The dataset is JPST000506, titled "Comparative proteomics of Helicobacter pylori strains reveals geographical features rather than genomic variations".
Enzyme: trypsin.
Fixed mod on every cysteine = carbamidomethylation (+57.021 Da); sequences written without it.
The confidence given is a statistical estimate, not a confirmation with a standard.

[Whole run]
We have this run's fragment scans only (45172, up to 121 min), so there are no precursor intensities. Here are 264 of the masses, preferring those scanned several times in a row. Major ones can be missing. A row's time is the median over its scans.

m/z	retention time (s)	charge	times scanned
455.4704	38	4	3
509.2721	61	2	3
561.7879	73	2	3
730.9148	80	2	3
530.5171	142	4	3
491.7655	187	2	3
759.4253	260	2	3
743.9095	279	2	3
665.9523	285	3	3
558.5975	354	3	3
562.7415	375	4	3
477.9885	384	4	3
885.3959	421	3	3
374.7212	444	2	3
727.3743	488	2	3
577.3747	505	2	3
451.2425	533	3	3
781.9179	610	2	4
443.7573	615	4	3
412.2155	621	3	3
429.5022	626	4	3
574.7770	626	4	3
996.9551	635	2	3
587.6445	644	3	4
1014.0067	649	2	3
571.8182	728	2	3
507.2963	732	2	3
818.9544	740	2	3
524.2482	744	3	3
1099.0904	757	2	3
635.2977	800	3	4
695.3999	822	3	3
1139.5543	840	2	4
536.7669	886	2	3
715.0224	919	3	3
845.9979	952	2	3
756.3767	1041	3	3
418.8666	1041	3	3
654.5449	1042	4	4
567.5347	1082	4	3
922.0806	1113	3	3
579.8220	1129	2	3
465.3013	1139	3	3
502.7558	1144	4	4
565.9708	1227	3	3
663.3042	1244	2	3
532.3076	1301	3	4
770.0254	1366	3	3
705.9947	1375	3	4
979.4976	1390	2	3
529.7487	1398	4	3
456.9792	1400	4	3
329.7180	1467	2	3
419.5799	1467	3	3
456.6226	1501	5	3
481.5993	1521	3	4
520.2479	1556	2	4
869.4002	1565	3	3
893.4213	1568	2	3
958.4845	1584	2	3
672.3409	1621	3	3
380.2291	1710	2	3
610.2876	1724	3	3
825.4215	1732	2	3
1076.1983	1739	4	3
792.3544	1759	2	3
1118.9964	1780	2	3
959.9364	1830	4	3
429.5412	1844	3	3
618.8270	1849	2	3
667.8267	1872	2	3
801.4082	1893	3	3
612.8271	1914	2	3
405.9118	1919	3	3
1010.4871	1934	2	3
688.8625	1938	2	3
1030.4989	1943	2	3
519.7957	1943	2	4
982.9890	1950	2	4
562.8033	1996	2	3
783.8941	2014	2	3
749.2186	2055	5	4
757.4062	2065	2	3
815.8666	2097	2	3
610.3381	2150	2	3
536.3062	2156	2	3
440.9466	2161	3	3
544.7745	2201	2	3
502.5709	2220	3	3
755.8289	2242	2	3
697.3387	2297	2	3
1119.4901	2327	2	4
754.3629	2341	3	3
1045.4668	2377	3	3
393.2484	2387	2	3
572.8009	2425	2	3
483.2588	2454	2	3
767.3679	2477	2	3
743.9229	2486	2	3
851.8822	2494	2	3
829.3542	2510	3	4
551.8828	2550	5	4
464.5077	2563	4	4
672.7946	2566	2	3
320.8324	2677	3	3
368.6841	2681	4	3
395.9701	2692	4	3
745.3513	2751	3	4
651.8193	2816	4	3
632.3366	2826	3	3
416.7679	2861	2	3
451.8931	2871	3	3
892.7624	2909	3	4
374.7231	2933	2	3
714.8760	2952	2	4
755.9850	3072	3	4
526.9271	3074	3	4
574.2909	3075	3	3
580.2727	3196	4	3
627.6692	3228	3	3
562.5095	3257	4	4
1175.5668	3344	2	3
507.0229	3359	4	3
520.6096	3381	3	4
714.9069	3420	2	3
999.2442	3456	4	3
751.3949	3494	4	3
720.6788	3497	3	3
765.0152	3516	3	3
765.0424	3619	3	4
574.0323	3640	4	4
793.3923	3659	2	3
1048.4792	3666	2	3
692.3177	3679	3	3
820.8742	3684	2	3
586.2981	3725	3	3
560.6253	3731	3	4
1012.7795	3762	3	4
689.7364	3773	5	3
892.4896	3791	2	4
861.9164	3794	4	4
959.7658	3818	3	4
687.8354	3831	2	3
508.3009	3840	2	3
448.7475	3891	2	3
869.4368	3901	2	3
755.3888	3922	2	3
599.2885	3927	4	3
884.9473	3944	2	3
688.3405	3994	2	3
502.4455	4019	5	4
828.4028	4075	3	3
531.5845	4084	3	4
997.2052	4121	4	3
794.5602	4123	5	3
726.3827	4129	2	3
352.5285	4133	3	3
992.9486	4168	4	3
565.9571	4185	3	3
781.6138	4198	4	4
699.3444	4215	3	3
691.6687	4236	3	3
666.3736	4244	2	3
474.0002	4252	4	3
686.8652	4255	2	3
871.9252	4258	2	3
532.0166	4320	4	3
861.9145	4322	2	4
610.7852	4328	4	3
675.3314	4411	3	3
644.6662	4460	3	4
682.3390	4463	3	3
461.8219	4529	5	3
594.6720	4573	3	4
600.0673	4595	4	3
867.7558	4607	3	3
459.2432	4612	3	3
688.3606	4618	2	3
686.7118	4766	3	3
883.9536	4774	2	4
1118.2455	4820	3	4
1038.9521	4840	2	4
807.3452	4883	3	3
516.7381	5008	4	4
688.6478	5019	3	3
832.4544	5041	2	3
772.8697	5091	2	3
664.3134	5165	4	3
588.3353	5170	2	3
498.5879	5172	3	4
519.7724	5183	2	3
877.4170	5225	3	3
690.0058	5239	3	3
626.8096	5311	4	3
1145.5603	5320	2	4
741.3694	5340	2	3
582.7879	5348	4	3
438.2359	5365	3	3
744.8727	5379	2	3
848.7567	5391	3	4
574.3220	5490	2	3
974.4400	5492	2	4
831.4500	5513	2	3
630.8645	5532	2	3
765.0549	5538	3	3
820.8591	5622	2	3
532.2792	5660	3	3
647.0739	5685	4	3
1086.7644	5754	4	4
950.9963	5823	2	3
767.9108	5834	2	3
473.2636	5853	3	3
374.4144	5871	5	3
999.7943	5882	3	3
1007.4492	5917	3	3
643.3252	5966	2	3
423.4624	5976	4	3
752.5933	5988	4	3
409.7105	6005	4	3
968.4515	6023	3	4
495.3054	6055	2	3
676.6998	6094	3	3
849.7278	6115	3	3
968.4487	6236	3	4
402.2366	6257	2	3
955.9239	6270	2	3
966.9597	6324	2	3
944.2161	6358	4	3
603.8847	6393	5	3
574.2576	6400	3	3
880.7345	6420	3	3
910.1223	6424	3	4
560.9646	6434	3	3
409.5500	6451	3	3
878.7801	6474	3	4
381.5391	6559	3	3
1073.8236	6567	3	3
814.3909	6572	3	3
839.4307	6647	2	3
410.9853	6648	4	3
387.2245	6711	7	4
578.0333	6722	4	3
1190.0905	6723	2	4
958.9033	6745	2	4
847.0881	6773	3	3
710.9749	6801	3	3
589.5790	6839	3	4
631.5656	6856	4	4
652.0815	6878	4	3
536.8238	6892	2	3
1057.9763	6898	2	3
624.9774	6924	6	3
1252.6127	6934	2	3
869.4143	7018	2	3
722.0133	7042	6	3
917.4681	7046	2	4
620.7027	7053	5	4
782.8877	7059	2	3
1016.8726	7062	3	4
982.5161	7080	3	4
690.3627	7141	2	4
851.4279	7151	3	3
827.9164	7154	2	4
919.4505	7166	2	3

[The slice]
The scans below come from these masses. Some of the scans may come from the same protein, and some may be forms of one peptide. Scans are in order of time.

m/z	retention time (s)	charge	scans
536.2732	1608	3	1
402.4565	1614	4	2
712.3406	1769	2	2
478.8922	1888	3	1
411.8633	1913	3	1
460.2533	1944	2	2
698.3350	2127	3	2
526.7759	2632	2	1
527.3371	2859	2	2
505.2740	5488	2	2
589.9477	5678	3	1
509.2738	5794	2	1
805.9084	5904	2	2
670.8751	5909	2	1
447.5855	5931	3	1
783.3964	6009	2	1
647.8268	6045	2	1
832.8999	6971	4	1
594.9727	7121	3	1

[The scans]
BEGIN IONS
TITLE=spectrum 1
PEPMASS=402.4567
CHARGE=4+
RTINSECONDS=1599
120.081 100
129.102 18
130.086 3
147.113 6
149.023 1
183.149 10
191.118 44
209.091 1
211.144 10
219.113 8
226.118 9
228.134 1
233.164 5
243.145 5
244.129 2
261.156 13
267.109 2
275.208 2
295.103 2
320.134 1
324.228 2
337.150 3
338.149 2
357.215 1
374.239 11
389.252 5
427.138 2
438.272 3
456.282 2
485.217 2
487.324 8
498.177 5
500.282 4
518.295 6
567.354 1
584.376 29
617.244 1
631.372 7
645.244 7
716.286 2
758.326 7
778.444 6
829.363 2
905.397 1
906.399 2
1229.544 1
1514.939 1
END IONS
Identified fragments: Imm-F = 120.081, internal AF-28 = 191.118, y(1)-18 = 129.102, internal AF = 219.113, y(5) = 631.372, y(4) = 518.295, y(1) = 147.113, y(6) = 778.444, y(3) = 389.252, internal NK = 243.145, b(4) = 498.177, y(4)-18 = 500.282, y(1)-17 = 130.086, internal CEH = 427.138, b(6) = 716.286, b(7) = 829.363, internal EH = 267.109, internal EHA = 338.149, y(2) = 275.208, internal EHAF = 485.217, internal EHA-18 = 320.134
Rank 1: ACEHAFLFLENKK, almost certain, 99%
Source protein: Demethylmenaquinone methyltransferase (menG, O26017)

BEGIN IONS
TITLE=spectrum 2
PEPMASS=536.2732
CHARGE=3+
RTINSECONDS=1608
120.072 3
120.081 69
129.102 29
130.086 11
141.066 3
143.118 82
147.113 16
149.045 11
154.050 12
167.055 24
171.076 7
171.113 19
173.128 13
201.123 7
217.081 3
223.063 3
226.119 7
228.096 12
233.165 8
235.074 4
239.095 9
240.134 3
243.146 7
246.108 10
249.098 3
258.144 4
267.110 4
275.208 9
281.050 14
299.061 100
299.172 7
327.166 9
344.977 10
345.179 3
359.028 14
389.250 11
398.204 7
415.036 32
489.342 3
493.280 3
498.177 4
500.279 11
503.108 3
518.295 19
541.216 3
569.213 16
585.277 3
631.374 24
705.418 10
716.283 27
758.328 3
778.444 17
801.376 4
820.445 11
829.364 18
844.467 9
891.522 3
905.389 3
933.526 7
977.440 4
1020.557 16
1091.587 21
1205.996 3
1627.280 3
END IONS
Same neutral mass as scan 1, in a different charge state and at about the same time. The peaks in common include scan 1's b(6), b(7), y(1), y(2), y(3), y(4), y(5) and y(6).
Identified fragments: Imm-F = 120.081, y(1)-18 = 129.102, b(6) = 716.283, y(5) = 631.374, y(4) = 518.295, b(7) = 829.364, y(6) = 778.444, b(5) = 569.213, y(1) = 147.113, y(1)-17 = 130.086, y(4)-18 = 500.279, y(3) = 389.250, y(2) = 275.208, b(4) = 498.177, a(7) = 801.376, y(7) = 891.522, a(5) = 541.216
Rank 1: ACEHAFLFLENKK, almost certain, 99%
Source protein: Demethylmenaquinone methyltransferase (menG, O26017)
Probably co-isolated: GLSGTVASLDSETLKK [z=3] - b(2) = 171.113, b(3) = 258.144, y(4) = 489.342, y(6) = 705.418, y(7) = 820.445, y(8) = 933.526, y(9) = 1020.557, y(10) = 1091.587

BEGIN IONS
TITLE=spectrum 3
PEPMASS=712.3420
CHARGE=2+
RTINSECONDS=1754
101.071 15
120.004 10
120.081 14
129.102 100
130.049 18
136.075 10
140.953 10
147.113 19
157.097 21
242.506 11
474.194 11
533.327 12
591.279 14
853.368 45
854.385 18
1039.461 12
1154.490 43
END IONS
Identified fragments: a(2) = 129.102, y(7) = 853.368, y(10) = 1154.490, b(2) = 157.097, y(1) = 147.113, y(5) = 591.279, Imm-F = 120.081, y(9) = 1039.461
Rank 1: GVIDSVDFNDNTK, almost certain, 99%
Source protein: site-specific DNA-methyltransferase (adenine-specific) (HGK51_07420, A0ABD7CEG4)

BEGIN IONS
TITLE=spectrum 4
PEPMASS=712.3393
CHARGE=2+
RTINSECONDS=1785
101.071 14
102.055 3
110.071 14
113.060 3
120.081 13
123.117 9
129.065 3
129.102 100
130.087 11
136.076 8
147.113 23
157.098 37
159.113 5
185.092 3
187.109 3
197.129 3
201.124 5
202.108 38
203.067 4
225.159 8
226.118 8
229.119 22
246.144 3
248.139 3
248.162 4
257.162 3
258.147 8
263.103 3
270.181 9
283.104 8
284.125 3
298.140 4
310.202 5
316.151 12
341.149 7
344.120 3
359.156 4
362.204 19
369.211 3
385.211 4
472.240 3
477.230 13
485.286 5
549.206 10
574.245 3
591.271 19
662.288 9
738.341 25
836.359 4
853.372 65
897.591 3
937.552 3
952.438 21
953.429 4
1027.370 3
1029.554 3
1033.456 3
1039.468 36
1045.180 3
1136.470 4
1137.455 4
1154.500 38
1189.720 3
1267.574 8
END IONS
The same precursor as scan 3. Recurring here: scan 3's b(2), y(1), y(5), y(7), y(9) and y(10).
Identified fragments: a(2) = 129.102, y(7) = 853.372, y(10) = 1154.500, b(2) = 157.098, y(9) = 1039.468, y(6) = 738.341, y(1) = 147.113, internal ID = 229.119, y(8) = 952.438, y(5) = 591.271, y(3) = 362.204, y(4) = 477.230, Imm-F = 120.081, internal IDS = 316.151, y(1)-17 = 130.087, b(3) = 270.181, y(11) = 1267.574, internal ID-28 = 201.124, internal SV-28 = 159.113, y(2) = 248.162, y(10)-17 = 1137.455, internal DS = 203.067, b(4) = 385.211, internal IDS-18 = 298.140, y(10)-18 = 1136.470, internal DF = 263.103, internal NDN = 344.120, y(5)-17 = 574.245, b(5) = 472.240, internal SV = 187.109
Rank 1: GVIDSVDFNDNTK, almost certain, 99%
Source protein: site-specific DNA-methyltransferase (adenine-specific) (HGK51_07420, A0ABD7CEG4)

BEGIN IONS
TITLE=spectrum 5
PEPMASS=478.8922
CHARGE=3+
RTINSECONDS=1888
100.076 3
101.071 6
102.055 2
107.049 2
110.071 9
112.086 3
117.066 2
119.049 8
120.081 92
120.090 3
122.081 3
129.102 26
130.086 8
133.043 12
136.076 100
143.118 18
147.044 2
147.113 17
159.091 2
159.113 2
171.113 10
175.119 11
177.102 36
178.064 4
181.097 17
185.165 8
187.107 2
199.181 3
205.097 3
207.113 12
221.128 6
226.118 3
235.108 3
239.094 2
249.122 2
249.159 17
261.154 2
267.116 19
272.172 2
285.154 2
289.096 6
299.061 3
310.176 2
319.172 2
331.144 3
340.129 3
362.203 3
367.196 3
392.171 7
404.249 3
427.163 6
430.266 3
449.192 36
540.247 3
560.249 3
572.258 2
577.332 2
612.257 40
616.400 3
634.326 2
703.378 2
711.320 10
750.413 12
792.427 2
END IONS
Identified fragments: no assignments
Rank 1: unassigned

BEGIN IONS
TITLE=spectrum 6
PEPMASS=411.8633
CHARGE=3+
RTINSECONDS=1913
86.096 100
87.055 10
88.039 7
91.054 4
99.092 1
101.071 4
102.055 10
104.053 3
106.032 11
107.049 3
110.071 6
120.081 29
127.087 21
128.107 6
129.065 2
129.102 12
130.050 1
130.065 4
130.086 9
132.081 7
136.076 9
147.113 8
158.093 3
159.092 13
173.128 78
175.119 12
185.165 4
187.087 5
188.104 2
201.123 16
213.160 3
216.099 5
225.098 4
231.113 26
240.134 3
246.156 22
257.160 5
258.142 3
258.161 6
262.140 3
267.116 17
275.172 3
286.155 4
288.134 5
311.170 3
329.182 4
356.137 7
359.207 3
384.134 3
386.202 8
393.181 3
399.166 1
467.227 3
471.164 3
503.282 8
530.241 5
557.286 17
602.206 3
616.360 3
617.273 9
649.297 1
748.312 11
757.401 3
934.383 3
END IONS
Identified fragments: Imm-L/I = 86.096, a(2) = 173.128, b(2) = 201.123, Imm-W = 159.092, y(1)-18 = 129.102, y(6) = 748.312, y(5) = 617.273, y(1)-17 = 130.086, y(1) = 147.113, Imm-D = 88.039, internal MSH = 356.137, Imm-H = 110.071, internal VW-28 = 258.161, y(4) = 530.241, internal LV-28 = 185.165, internal SH = 225.098, internal VW = 286.155, y(3) = 393.181, y(7) = 934.383, y(2) = 262.140, Imm-M = 104.053, internal SHMD = 471.164, internal HMD = 384.134, internal LV = 213.160
Rank 1: SLVWMSHMDK, almost certain, 99%
Source protein: GMP synthase [glutamine-hydrolyzing] (guaA, O25165)

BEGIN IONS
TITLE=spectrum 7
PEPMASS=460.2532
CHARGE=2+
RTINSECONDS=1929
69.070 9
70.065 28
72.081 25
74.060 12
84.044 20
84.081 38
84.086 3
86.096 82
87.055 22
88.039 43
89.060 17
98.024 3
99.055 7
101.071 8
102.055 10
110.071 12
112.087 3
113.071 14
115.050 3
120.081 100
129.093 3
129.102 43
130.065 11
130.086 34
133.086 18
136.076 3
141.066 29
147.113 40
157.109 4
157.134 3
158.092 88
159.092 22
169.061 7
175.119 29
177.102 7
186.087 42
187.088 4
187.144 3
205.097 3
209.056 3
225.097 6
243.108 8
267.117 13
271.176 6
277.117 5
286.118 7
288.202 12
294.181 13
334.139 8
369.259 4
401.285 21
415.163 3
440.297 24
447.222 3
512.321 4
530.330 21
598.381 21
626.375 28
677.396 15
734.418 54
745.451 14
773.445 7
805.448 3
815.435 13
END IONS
Identified fragments: Imm-F = 120.081, a(2) = 158.092, Imm-L/I = 86.096, y(6) = 734.418, b(2) = 186.087, y(1) = 175.119, a(1) = 87.055, y(3) = 401.285, y(4) = 530.330, Imm-E-18 = 84.044, y(5) = 677.396, y(2) = 288.202, Imm-E = 102.055, internal GFE = 334.139, b(3) = 243.108, b(2)-17 = 169.061, internal GF-28 = 177.102, y(2)-17 = 271.176, b(3)-18 = 225.097, internal FE = 277.117, b(2) iso1 = 187.088, y(1)-18 = 157.109, y(4)-18 = 512.321, y(7) = 805.448, internal GF = 205.097, Imm-R-17 = 112.087, internal GFEI = 447.222
Rank 1: NAGFEILR, almost certain, 99%
Source protein: Demethylmenaquinone methyltransferase (menG, O26017)

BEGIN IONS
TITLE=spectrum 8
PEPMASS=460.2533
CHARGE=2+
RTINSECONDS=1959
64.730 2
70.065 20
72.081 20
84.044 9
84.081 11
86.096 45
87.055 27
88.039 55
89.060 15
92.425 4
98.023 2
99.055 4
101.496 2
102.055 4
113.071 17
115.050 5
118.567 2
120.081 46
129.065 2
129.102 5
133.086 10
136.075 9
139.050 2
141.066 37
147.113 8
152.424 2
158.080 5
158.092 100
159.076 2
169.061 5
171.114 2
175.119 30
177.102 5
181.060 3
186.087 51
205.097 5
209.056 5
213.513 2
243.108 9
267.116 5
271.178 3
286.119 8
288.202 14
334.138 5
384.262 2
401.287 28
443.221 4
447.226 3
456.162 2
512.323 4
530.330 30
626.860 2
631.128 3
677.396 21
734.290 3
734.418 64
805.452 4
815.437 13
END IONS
Same precursor as scan 7. Shared peaks include that scan's b(3), y(1), y(2), y(3), y(4), y(5), y(6) and y(7).
Identified fragments: a(2) = 158.092, y(6) = 734.418, b(2) = 186.087, Imm-F = 120.081, Imm-L/I = 86.096, y(4) = 530.330, y(1) = 175.119, y(3) = 401.287, a(1) = 87.055, y(5) = 677.396, y(2) = 288.202, b(3) = 243.108, Imm-E-18 = 84.044, internal GF-28 = 177.102, b(2)-17 = 169.061, internal GF = 205.097, internal GFE = 334.138, y(4)-18 = 512.323, y(7) = 805.452, Imm-E = 102.055, internal GFEI = 447.226, y(2)-17 = 271.178, y(3)-17 = 384.262, internal AG = 129.065
Rank 1: NAGFEILR, almost certain, 99%
Source protein: Demethylmenaquinone methyltransferase (menG, O26017)

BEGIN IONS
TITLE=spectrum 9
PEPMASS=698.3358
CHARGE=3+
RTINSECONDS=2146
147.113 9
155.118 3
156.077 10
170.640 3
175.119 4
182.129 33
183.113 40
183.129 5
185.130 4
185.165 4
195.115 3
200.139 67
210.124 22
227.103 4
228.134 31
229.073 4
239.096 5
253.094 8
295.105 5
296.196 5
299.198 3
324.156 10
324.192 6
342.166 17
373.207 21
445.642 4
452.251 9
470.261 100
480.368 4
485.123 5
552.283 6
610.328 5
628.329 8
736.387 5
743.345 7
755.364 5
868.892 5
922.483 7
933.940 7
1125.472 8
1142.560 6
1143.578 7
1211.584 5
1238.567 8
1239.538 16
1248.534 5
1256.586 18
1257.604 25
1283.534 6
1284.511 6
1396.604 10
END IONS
Identified fragments: y(4) = 470.261, a(2) = 200.139, b(2) = 228.134, b(2)-18 = 210.124, y(3) = 373.207, internal PPE = 324.156, y(1) = 147.113, y(4)-18 = 452.251, y(6) = 628.329, b(3)-17 = 324.192, internal PE = 227.103
Rank 1: QVINDSFNRFEDGTPPEK, highly likely, 90%
Source protein: site-specific DNA-methyltransferase (adenine-specific) (HGK51_07420, A0ABD7CEG4)

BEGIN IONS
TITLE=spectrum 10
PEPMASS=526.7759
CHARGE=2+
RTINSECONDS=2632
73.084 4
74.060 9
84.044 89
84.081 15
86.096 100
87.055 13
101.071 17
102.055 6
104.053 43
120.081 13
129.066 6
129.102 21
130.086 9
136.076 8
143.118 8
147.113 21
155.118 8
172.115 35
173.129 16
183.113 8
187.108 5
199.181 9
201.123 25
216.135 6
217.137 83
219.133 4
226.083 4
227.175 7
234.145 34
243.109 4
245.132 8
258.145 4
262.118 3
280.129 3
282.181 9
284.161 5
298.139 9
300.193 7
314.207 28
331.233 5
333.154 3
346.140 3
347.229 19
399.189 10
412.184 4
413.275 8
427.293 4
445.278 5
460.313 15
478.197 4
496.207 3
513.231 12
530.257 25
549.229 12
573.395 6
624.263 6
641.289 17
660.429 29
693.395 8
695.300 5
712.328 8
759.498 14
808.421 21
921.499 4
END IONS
Identified fragments: Imm-L/I = 86.096, a(2) = 217.137, Imm-M = 104.053, y(3)-17 = 314.207, y(7) = 808.421, y(1) = 147.113, y(1)-18 = 129.102, Imm-K-17 = 84.081, Imm-F = 120.081, Imm-N = 87.055, y(1)-17 = 130.086, Imm-T = 74.060, b(2) = 245.132, y(6) = 693.395, y(4) = 445.278, y(3) = 331.233, y(8) = 921.499, internal DTFN = 478.197, internal FNA = 333.154
Rank 1: MIDTFNALK, almost certain, 99%
Source protein: site-specific DNA-methyltransferase (adenine-specific) (HGK51_07420, A0ABD7CEG4)

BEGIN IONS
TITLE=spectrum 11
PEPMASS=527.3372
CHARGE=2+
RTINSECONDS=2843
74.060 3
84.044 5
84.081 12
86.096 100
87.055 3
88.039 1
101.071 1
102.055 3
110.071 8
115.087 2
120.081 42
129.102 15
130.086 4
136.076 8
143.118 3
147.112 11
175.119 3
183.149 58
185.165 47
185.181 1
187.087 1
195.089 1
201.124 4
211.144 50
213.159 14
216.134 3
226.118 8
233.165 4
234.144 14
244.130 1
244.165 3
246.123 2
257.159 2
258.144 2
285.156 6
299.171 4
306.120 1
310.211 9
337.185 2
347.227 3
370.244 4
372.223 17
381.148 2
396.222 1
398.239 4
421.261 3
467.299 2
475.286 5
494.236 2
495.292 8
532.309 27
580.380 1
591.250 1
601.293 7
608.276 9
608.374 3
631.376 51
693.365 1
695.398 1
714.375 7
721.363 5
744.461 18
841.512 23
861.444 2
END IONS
Identified fragments: Imm-L/I = 86.096, internal LP-28 = 183.149, y(7) = 631.376, internal LP = 211.144, a(2) = 185.165, y(6) = 532.309, y(9) = 841.512, y(8) = 744.461, y(1)-18 = 129.102, b(2) = 213.159, y(2) = 234.144, Imm-K-17 = 84.081, y(1) = 147.112, b(3) = 310.211, internal PLVGGA = 495.292, internal VGGA = 285.156, y(5) = 475.286, internal IS = 201.124, internal GGAI = 299.171, y(1)-17 = 130.086, y(3) = 347.227, y(2)-18 = 216.134, y(9)^2 = 421.261, y(6)-17^2 = 258.144
Rank 1: VLPLVGGAISK, almost certain, 99%
Source protein: Demethylmenaquinone methyltransferase (menG, O26017)
Probably co-isolated: GEHGLNIFINDPQK [z=3] - y(3) = 372.223, b(4) = 381.148, b(5) = 494.236, y(5) = 601.293, b(6) = 608.276, y(6) = 714.375, b(7) = 721.363, y(7) = 861.444

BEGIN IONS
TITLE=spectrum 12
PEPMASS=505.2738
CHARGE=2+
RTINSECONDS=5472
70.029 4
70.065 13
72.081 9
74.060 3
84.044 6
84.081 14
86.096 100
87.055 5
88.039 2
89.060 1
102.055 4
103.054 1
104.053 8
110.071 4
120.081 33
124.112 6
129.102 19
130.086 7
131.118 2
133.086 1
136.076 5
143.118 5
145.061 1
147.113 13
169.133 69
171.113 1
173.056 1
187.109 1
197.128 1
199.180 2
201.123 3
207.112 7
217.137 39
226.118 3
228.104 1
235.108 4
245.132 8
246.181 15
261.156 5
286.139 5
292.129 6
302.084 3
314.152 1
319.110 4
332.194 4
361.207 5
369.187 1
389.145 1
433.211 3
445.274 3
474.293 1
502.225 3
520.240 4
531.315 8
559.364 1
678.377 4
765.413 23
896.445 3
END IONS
Identified fragments: Imm-L/I = 86.096, a(2) = 217.137, Imm-F = 120.081, y(7) = 765.413, y(1)-18 = 129.102, y(2) = 246.181, Imm-K-17 = 84.081, y(1) = 147.113, Imm-V = 72.081, b(2) = 245.132, y(5) = 531.315, Imm-M = 104.053, internal SF-28 = 207.112, y(1)-17 = 130.086, internal SFG = 292.129, y(3) = 361.207, internal GLD = 286.139, internal GL-28 = 143.118, y(6) = 678.377, internal SF = 235.108, internal FGLD = 433.211, y(8) = 896.445, Imm-D = 88.039, internal GL = 171.113, y(4) = 474.293, b(3)-18 = 314.152
Rank 1: LMSFGLDVK, almost certain, 99%
Source protein: Demethylmenaquinone methyltransferase (menG, O26017)

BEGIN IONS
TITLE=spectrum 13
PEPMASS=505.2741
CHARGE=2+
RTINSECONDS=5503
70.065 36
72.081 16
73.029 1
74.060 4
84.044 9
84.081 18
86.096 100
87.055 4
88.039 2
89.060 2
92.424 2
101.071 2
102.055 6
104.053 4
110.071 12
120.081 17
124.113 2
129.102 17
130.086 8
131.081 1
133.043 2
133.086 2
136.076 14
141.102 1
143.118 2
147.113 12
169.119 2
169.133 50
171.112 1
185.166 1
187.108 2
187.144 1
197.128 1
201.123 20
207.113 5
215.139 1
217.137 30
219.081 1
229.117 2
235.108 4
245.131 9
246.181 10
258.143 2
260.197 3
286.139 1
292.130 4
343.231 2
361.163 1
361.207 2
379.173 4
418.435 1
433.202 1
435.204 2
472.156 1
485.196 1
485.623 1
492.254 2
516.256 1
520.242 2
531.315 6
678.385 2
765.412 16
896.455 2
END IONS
Same precursor as scan 12. Shared peaks include that scan's b(2), y(1), y(2), y(3), y(5), y(6), y(7) and y(8).
Identified fragments: Imm-L/I = 86.096, a(2) = 217.137, internal LD-28 = 201.123, Imm-K-17 = 84.081, Imm-F = 120.081, y(1)-18 = 129.102, y(7) = 765.412, Imm-V = 72.081, y(1) = 147.113, y(2) = 246.181, b(2) = 245.131, y(1)-17 = 130.086, y(5) = 531.315, internal SF-28 = 207.113, internal SF = 235.108, internal SFG = 292.130, Imm-M = 104.053, y(8) = 896.455, y(3) = 361.207, y(6) = 678.385, internal LD = 229.117, internal GL-28 = 143.118, Imm-D = 88.039, internal GLD = 286.139, internal MS = 219.081, internal GL = 171.112
Rank 1: LMSFGLDVK, almost certain, 99%
Source protein: Demethylmenaquinone methyltransferase (menG, O26017)

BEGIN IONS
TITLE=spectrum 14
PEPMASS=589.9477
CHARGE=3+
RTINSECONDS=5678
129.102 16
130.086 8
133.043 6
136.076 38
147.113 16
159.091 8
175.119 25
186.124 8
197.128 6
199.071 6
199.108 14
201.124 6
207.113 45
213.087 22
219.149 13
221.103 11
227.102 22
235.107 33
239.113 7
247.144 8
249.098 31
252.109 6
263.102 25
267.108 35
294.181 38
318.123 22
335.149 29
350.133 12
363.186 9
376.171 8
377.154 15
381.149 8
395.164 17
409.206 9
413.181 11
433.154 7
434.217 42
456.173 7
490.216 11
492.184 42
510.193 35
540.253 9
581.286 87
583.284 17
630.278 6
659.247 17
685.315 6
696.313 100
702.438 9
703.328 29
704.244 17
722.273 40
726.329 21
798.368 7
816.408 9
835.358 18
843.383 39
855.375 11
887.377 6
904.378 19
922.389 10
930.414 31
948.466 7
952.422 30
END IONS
Identified fragments: y(2) = 294.181, y(7) = 952.422, b(7) = 703.328, y(5) = 726.329, y(1)-18 = 129.102, y(1) = 147.113, b(4) = 490.216, y(6) = 855.375, b(2)-18 = 221.103, b(8) = 816.408, y(4) = 540.253, y(3) = 409.206, y(1)-17 = 130.086, b(3) = 376.171, Imm-W = 159.091, b(2) = 239.113, b(7)-18 = 685.315
Rank 1: THHNVGGLPEWMDFK, almost certain, 99%
Source protein: GMP synthase [glutamine-hydrolyzing] (guaA, O25165)
Probably co-isolated: EHQDPDLSFDFVCR [z=3] - y(1) = 175.119, b(2) = 267.108, y(2) = 335.149, b(3) = 395.164, y(3) = 434.217, b(4) = 510.193, y(4) = 581.286, y(5) = 696.313, b(6) = 722.273, b(7) = 835.358, y(6) = 843.383, b(8) = 922.389, y(7) = 930.414

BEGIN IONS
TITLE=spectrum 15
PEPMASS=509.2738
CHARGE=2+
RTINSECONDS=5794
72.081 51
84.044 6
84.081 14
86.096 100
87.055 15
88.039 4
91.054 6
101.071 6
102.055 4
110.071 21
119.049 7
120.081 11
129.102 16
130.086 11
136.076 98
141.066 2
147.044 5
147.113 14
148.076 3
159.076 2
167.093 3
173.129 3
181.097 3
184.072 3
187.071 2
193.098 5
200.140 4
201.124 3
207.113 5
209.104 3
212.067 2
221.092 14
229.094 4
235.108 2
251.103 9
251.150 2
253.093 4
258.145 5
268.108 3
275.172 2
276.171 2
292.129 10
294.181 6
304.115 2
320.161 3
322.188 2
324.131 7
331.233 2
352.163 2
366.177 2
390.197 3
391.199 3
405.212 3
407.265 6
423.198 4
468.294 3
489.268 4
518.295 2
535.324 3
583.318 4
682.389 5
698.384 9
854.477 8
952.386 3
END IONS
Identified fragments: Imm-L/I = 86.096, Imm-Y = 136.076, Imm-V = 72.081, y(1)-18 = 129.102, Imm-K-17 = 84.081, b(2) = 221.092, y(1) = 147.113, Imm-F = 120.081, y(1)-17 = 130.086, internal YQ = 292.129, y(5) = 698.384, y(7) = 854.477, y(2) = 294.181, y(3) = 407.265, Imm-Q = 101.071, Imm-Q-17 = 84.044, a(2) = 193.098, internal YQL = 405.212, b(3) = 320.161, internal VYQ = 391.199, y(4) = 535.324, y(2)-18 = 276.171, y(4)-17 = 518.295
Rank 1: YGVYQLFK, almost certain, 99%
Source protein: site-specific DNA-methyltransferase (adenine-specific) (HGK51_07420, A0ABD7CEG4)

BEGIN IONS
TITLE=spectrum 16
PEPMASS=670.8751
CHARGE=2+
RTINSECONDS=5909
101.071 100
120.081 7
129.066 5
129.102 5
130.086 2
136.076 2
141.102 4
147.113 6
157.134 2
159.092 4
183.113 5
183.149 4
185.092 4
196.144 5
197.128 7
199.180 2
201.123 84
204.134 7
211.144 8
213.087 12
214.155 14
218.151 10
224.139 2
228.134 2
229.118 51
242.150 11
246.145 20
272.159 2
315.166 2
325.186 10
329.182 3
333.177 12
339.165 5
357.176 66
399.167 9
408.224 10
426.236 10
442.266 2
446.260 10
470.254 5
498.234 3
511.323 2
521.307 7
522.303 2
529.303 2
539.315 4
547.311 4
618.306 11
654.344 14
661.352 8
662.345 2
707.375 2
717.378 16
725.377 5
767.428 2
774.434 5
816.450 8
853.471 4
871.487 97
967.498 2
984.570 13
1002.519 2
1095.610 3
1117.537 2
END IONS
Identified fragments: Imm-Q = 101.071, y(8) = 871.487, a(2) = 201.123, b(3) = 357.176, b(2) = 229.118, internal LQ-28 = 214.155, internal PLNTID = 654.344, y(9) = 984.570, y(3) = 333.177, internal LQ = 242.150, internal PLNT = 426.236, y(2) = 218.151, y(4) = 446.260, internal PLN = 325.186, y(6) = 661.352, internal IP = 211.144, y(1) = 147.113, y(1)-18 = 129.102, y(7) = 774.434, b(3)-18 = 339.165, internal PLNTI = 539.315, internal IP-28 = 183.149, y(8)-18 = 853.471, y(5) = 547.311, y(10)-17 = 1095.610, a(3) = 329.182, y(3)-18 = 315.166, y(1)-17 = 130.086, internal LN = 228.134, internal LNTI = 442.266, y(5)-18 = 529.303
Rank 1: DLQIPLNTIDAK, almost certain, 99%
Source protein: a variant or close relative of GMP synthase [glutamine-hydrolyzing] (guaA, O25165)

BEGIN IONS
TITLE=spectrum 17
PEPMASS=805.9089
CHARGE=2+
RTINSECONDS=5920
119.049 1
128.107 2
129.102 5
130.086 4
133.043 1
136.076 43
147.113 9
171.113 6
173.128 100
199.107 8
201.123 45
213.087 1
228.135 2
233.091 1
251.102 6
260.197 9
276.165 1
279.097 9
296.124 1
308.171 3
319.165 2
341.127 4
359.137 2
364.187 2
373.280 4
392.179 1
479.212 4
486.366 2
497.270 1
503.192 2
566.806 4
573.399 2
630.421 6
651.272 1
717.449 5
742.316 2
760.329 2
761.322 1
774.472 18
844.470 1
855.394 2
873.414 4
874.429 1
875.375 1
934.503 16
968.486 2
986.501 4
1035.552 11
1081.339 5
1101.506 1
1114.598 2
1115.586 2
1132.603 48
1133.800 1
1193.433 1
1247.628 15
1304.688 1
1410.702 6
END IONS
Identified fragments: a(2) = 173.128, y(11) = 1132.603, b(2) = 201.123, Imm-Y = 136.076, y(8) = 774.472, y(9) = 934.503, y(12) = 1247.628, y(10) = 1035.552, y(1) = 147.113, internal YD = 279.097, y(2) = 260.197, internal PT = 199.107, y(6) = 630.421, internal PT-28 = 171.113, y(13) = 1410.702, internal YD-28 = 251.102, y(7) = 717.449, y(1)-18 = 129.102, y(1)-17 = 130.086, internal PTC-18 = 341.127, b(4) = 479.212, y(3) = 373.280, y(11)^2 = 566.806, y(11)-17 = 1115.586, b(3) = 364.187, internal PTC = 359.137, y(11)-18 = 1114.598, internal PTCGS = 503.192, y(5) = 573.399, y(4) = 486.366, internal DP = 213.087, internal IYD = 392.179, Imm-C(cam) = 133.043
Rank 1: SIYDPTCGSGSLLLK, almost certain, 99%
Source protein: site-specific DNA-methyltransferase (adenine-specific) (HGK51_07420, A0ABD7CEG4)

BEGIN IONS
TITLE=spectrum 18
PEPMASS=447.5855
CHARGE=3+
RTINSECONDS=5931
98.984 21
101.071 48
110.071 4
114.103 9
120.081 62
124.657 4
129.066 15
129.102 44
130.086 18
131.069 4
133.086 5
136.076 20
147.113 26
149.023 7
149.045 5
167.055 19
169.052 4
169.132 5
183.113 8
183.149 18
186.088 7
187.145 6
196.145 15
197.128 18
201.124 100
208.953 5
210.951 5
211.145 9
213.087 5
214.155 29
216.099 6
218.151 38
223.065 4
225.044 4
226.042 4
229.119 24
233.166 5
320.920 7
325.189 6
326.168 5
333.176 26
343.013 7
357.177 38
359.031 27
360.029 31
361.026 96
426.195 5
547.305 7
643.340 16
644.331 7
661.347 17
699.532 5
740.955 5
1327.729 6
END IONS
The same neutral mass as scan 16, in a different charge state and at about the same time. Recurring here: that scan's b(2), b(3), y(1), y(2), y(3), y(5) and y(6).
Identified fragments: a(2) = 201.124, Imm-Q = 101.071, y(1)-18 = 129.102, y(2) = 218.151, b(3) = 357.177, y(1) = 147.113, y(3) = 333.176, b(2) = 229.119, y(1)-17 = 130.086, y(6) = 661.347, y(6)-18 = 643.340, y(5) = 547.305, y(6)-17 = 644.331, internal PLN = 325.189
Rank 1: DLQIPLNTIDAK, almost certain, 99%
Source protein: a variant or close relative of GMP synthase [glutamine-hydrolyzing] (guaA, O25165)

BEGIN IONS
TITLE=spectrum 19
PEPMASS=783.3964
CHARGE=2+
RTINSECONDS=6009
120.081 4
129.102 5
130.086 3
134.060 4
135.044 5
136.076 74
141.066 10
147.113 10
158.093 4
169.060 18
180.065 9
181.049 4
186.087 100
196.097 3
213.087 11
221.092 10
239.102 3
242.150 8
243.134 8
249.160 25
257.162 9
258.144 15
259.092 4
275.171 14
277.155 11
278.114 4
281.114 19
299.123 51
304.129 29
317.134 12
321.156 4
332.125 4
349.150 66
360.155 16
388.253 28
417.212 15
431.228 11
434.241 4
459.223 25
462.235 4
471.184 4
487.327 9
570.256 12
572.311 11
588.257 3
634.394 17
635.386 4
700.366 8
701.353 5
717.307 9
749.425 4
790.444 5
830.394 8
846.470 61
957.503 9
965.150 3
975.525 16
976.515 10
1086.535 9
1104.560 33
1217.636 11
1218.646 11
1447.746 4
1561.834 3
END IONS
Identified fragments: b(2) = 186.087, Imm-Y = 136.076, b(3) = 349.150, y(7) = 846.470, y(9) = 1104.560, y(3) = 388.253, internal PDFV = 459.223, internal YL-28 = 249.160, b(2)-17 = 169.060, y(5) = 634.394, y(8) = 975.525, internal PDF = 360.155, y(2)-17 = 258.144, y(2) = 275.171, y(10) iso1 = 1218.646, internal PDFVI = 572.311, y(10) = 1217.636, internal YL = 277.155, internal PD = 213.087, y(1) = 147.113, y(8)-18 = 957.503, y(4) = 487.327, y(2)-18 = 257.162, y(9)-18 = 1086.535, internal LE = 243.134, internal PDFVIQ = 700.366, internal IQ = 242.150, y(1)-18 = 129.102, internal NY = 278.114, b(4) = 462.235, a(4) = 434.241, Imm-F = 120.081, a(2) = 158.093, internal EE = 259.092, a(3) = 321.156, y(6) = 749.425, b(3)-17 = 332.125, y(1)-17 = 130.086
Rank 1: ANYLEEPDFVIQK, almost certain, 98%
Source protein: site-specific DNA-methyltransferase (adenine-specific) (HGK51_07420, A0ABD7CEG4)

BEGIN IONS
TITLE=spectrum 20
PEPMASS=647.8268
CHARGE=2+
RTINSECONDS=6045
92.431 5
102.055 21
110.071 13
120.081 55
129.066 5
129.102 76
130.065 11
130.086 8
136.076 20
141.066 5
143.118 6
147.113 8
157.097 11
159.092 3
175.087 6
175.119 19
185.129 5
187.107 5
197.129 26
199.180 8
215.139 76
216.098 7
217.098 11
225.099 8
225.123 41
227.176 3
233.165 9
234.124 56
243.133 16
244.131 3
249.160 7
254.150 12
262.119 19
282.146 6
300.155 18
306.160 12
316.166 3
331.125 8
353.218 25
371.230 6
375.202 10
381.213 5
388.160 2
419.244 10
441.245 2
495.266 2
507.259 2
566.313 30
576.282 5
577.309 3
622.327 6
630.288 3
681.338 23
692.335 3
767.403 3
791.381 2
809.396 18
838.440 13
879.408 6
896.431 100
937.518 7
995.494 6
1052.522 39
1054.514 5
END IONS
Identified fragments: y(7) = 896.431, a(2) = 215.139, internal GV-28 = 129.102, Imm-F = 120.081, b(2)-18 = 225.123, y(9) = 1052.522, y(4) = 566.313, y(5) = 681.338, a(1) = 102.055, y(1) = 175.119, b(3) = 300.155, y(6) = 809.396, b(2) = 243.133, y(2) = 306.160, internal GV = 157.097, y(3) = 419.244, internal SQD = 331.125, internal SQ = 216.098, y(8) = 995.494, y(7)-17 = 879.408, b(3)-18 = 282.146, b(4)-18 = 381.213, internal VS = 187.107, internal GVS = 244.131, y(6)-18 = 791.381
Rank 1: ELGVSQDFLMR, almost certain, 99%
Source protein: GMP synthase [glutamine-hydrolyzing] (guaA, O25165)

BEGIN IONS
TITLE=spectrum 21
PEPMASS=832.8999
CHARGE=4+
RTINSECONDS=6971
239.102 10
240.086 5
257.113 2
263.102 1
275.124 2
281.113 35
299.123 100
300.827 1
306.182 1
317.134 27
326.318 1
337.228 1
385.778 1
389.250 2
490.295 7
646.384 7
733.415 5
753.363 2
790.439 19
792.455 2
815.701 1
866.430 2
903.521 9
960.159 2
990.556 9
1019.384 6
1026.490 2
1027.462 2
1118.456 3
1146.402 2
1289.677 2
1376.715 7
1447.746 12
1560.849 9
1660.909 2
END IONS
Identified fragments: no assignments
Rank 1: unidentified

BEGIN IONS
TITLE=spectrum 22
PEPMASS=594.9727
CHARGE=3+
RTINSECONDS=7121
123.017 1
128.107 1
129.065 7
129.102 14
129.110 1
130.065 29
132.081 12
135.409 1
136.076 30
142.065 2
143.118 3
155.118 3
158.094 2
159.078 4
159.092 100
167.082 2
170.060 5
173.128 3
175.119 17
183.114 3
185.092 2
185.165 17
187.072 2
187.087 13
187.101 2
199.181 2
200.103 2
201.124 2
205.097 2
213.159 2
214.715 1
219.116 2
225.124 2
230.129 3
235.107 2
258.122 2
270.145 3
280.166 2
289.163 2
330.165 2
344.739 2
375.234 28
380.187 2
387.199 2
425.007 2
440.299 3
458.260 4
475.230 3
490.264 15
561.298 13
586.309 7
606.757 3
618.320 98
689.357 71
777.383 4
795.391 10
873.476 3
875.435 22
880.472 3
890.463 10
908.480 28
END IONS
Identified fragments: Imm-W = 159.092, y(6) = 618.320, y(7) = 689.357, Imm-Y = 136.076, b(8) = 908.480, y(3) = 375.234, y(8) = 875.435, y(1) = 175.119, y(4) = 490.264, y(5) = 561.298, b(8)-18 = 890.463, b(7) = 795.391, internal AG = 129.065, b(7)-18 = 777.383, b(4) = 458.260, internal SL-28 = 173.128, internal WA-28 = 230.129, a(8) = 880.472, internal SL-18 = 183.114, internal SEL = 330.165, y(1)-17 = 158.094, internal WA = 258.122, internal AD = 187.072, internal SL = 201.124, internal AGA = 200.103
Rank 1: KSELYSSLWAGADSLR, almost certain, 99%
Source protein: site-specific DNA-methyltransferase (adenine-specific) (HGK51_07420, A0ABD7CEG4)

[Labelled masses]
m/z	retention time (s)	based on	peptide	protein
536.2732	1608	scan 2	ACEHAFLFLENKK	menG
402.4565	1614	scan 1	ACEHAFLFLENKK	menG
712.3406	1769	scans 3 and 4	GVIDSVDFNDNTK	site-specific DNA-methyltransferase (adenine-specific) (A0ABD7CEG4)
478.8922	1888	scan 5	unlabelled	-
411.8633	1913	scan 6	SLVWMSHMDK	guaA
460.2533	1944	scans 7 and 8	NAGFEILR	menG
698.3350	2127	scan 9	QVINDSFNRFEDGTPPEK	site-specific DNA-methyltransferase (adenine-specific) (A0ABD7CEG4)
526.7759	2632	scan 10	MIDTFNALK	site-specific DNA-methyltransferase (adenine-specific) (A0ABD7CEG4)
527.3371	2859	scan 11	VLPLVGGAISK	menG
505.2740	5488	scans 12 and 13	LMSFGLDVK	menG
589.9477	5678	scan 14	THHNVGGLPEWMDFK	guaA
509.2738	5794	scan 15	YGVYQLFK	site-specific DNA-methyltransferase (adenine-specific) (A0ABD7CEG4)
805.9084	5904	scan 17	SIYDPTCGSGSLLLK	site-specific DNA-methyltransferase (adenine-specific) (A0ABD7CEG4)
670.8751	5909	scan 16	DLQIPLNTIDAK	a variant or close relative of guaA
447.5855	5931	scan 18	DLQIPLNTIDAK	a variant or close relative of guaA
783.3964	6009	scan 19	ANYLEEPDFVIQK	site-specific DNA-methyltransferase (adenine-specific) (A0ABD7CEG4)
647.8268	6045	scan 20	ELGVSQDFLMR	guaA
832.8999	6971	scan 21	unlabelled	-
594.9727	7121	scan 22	KSELYSSLWAGADSLR	site-specific DNA-methyltransferase (adenine-specific) (A0ABD7CEG4)

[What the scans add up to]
- Scans 1, 2, 7, 8, 11, 12 and 13: 4 peptides of Demethylmenaquinone methyltransferase (menG, O26017). These scans cover residues 29-37, 42-54, 185-195 and 222-229 of its 246 residues.
- Scans 3, 4, 9, 10, 15, 17, 19 and 22: 7 peptides of site-specific DNA-methyltransferase (adenine-specific) (HGK51_07420, A0ABD7CEG4). These scans cover residues 5-20, 96-108, 189-203, 290-307, 415-423, 576-583 and 621-633 of its 820 residues.
- Scans 6, 14, 16, 18 and 20: 4 peptides of GMP synthase [glutamine-hydrolyzing] (guaA, O25165) or of its close relatives.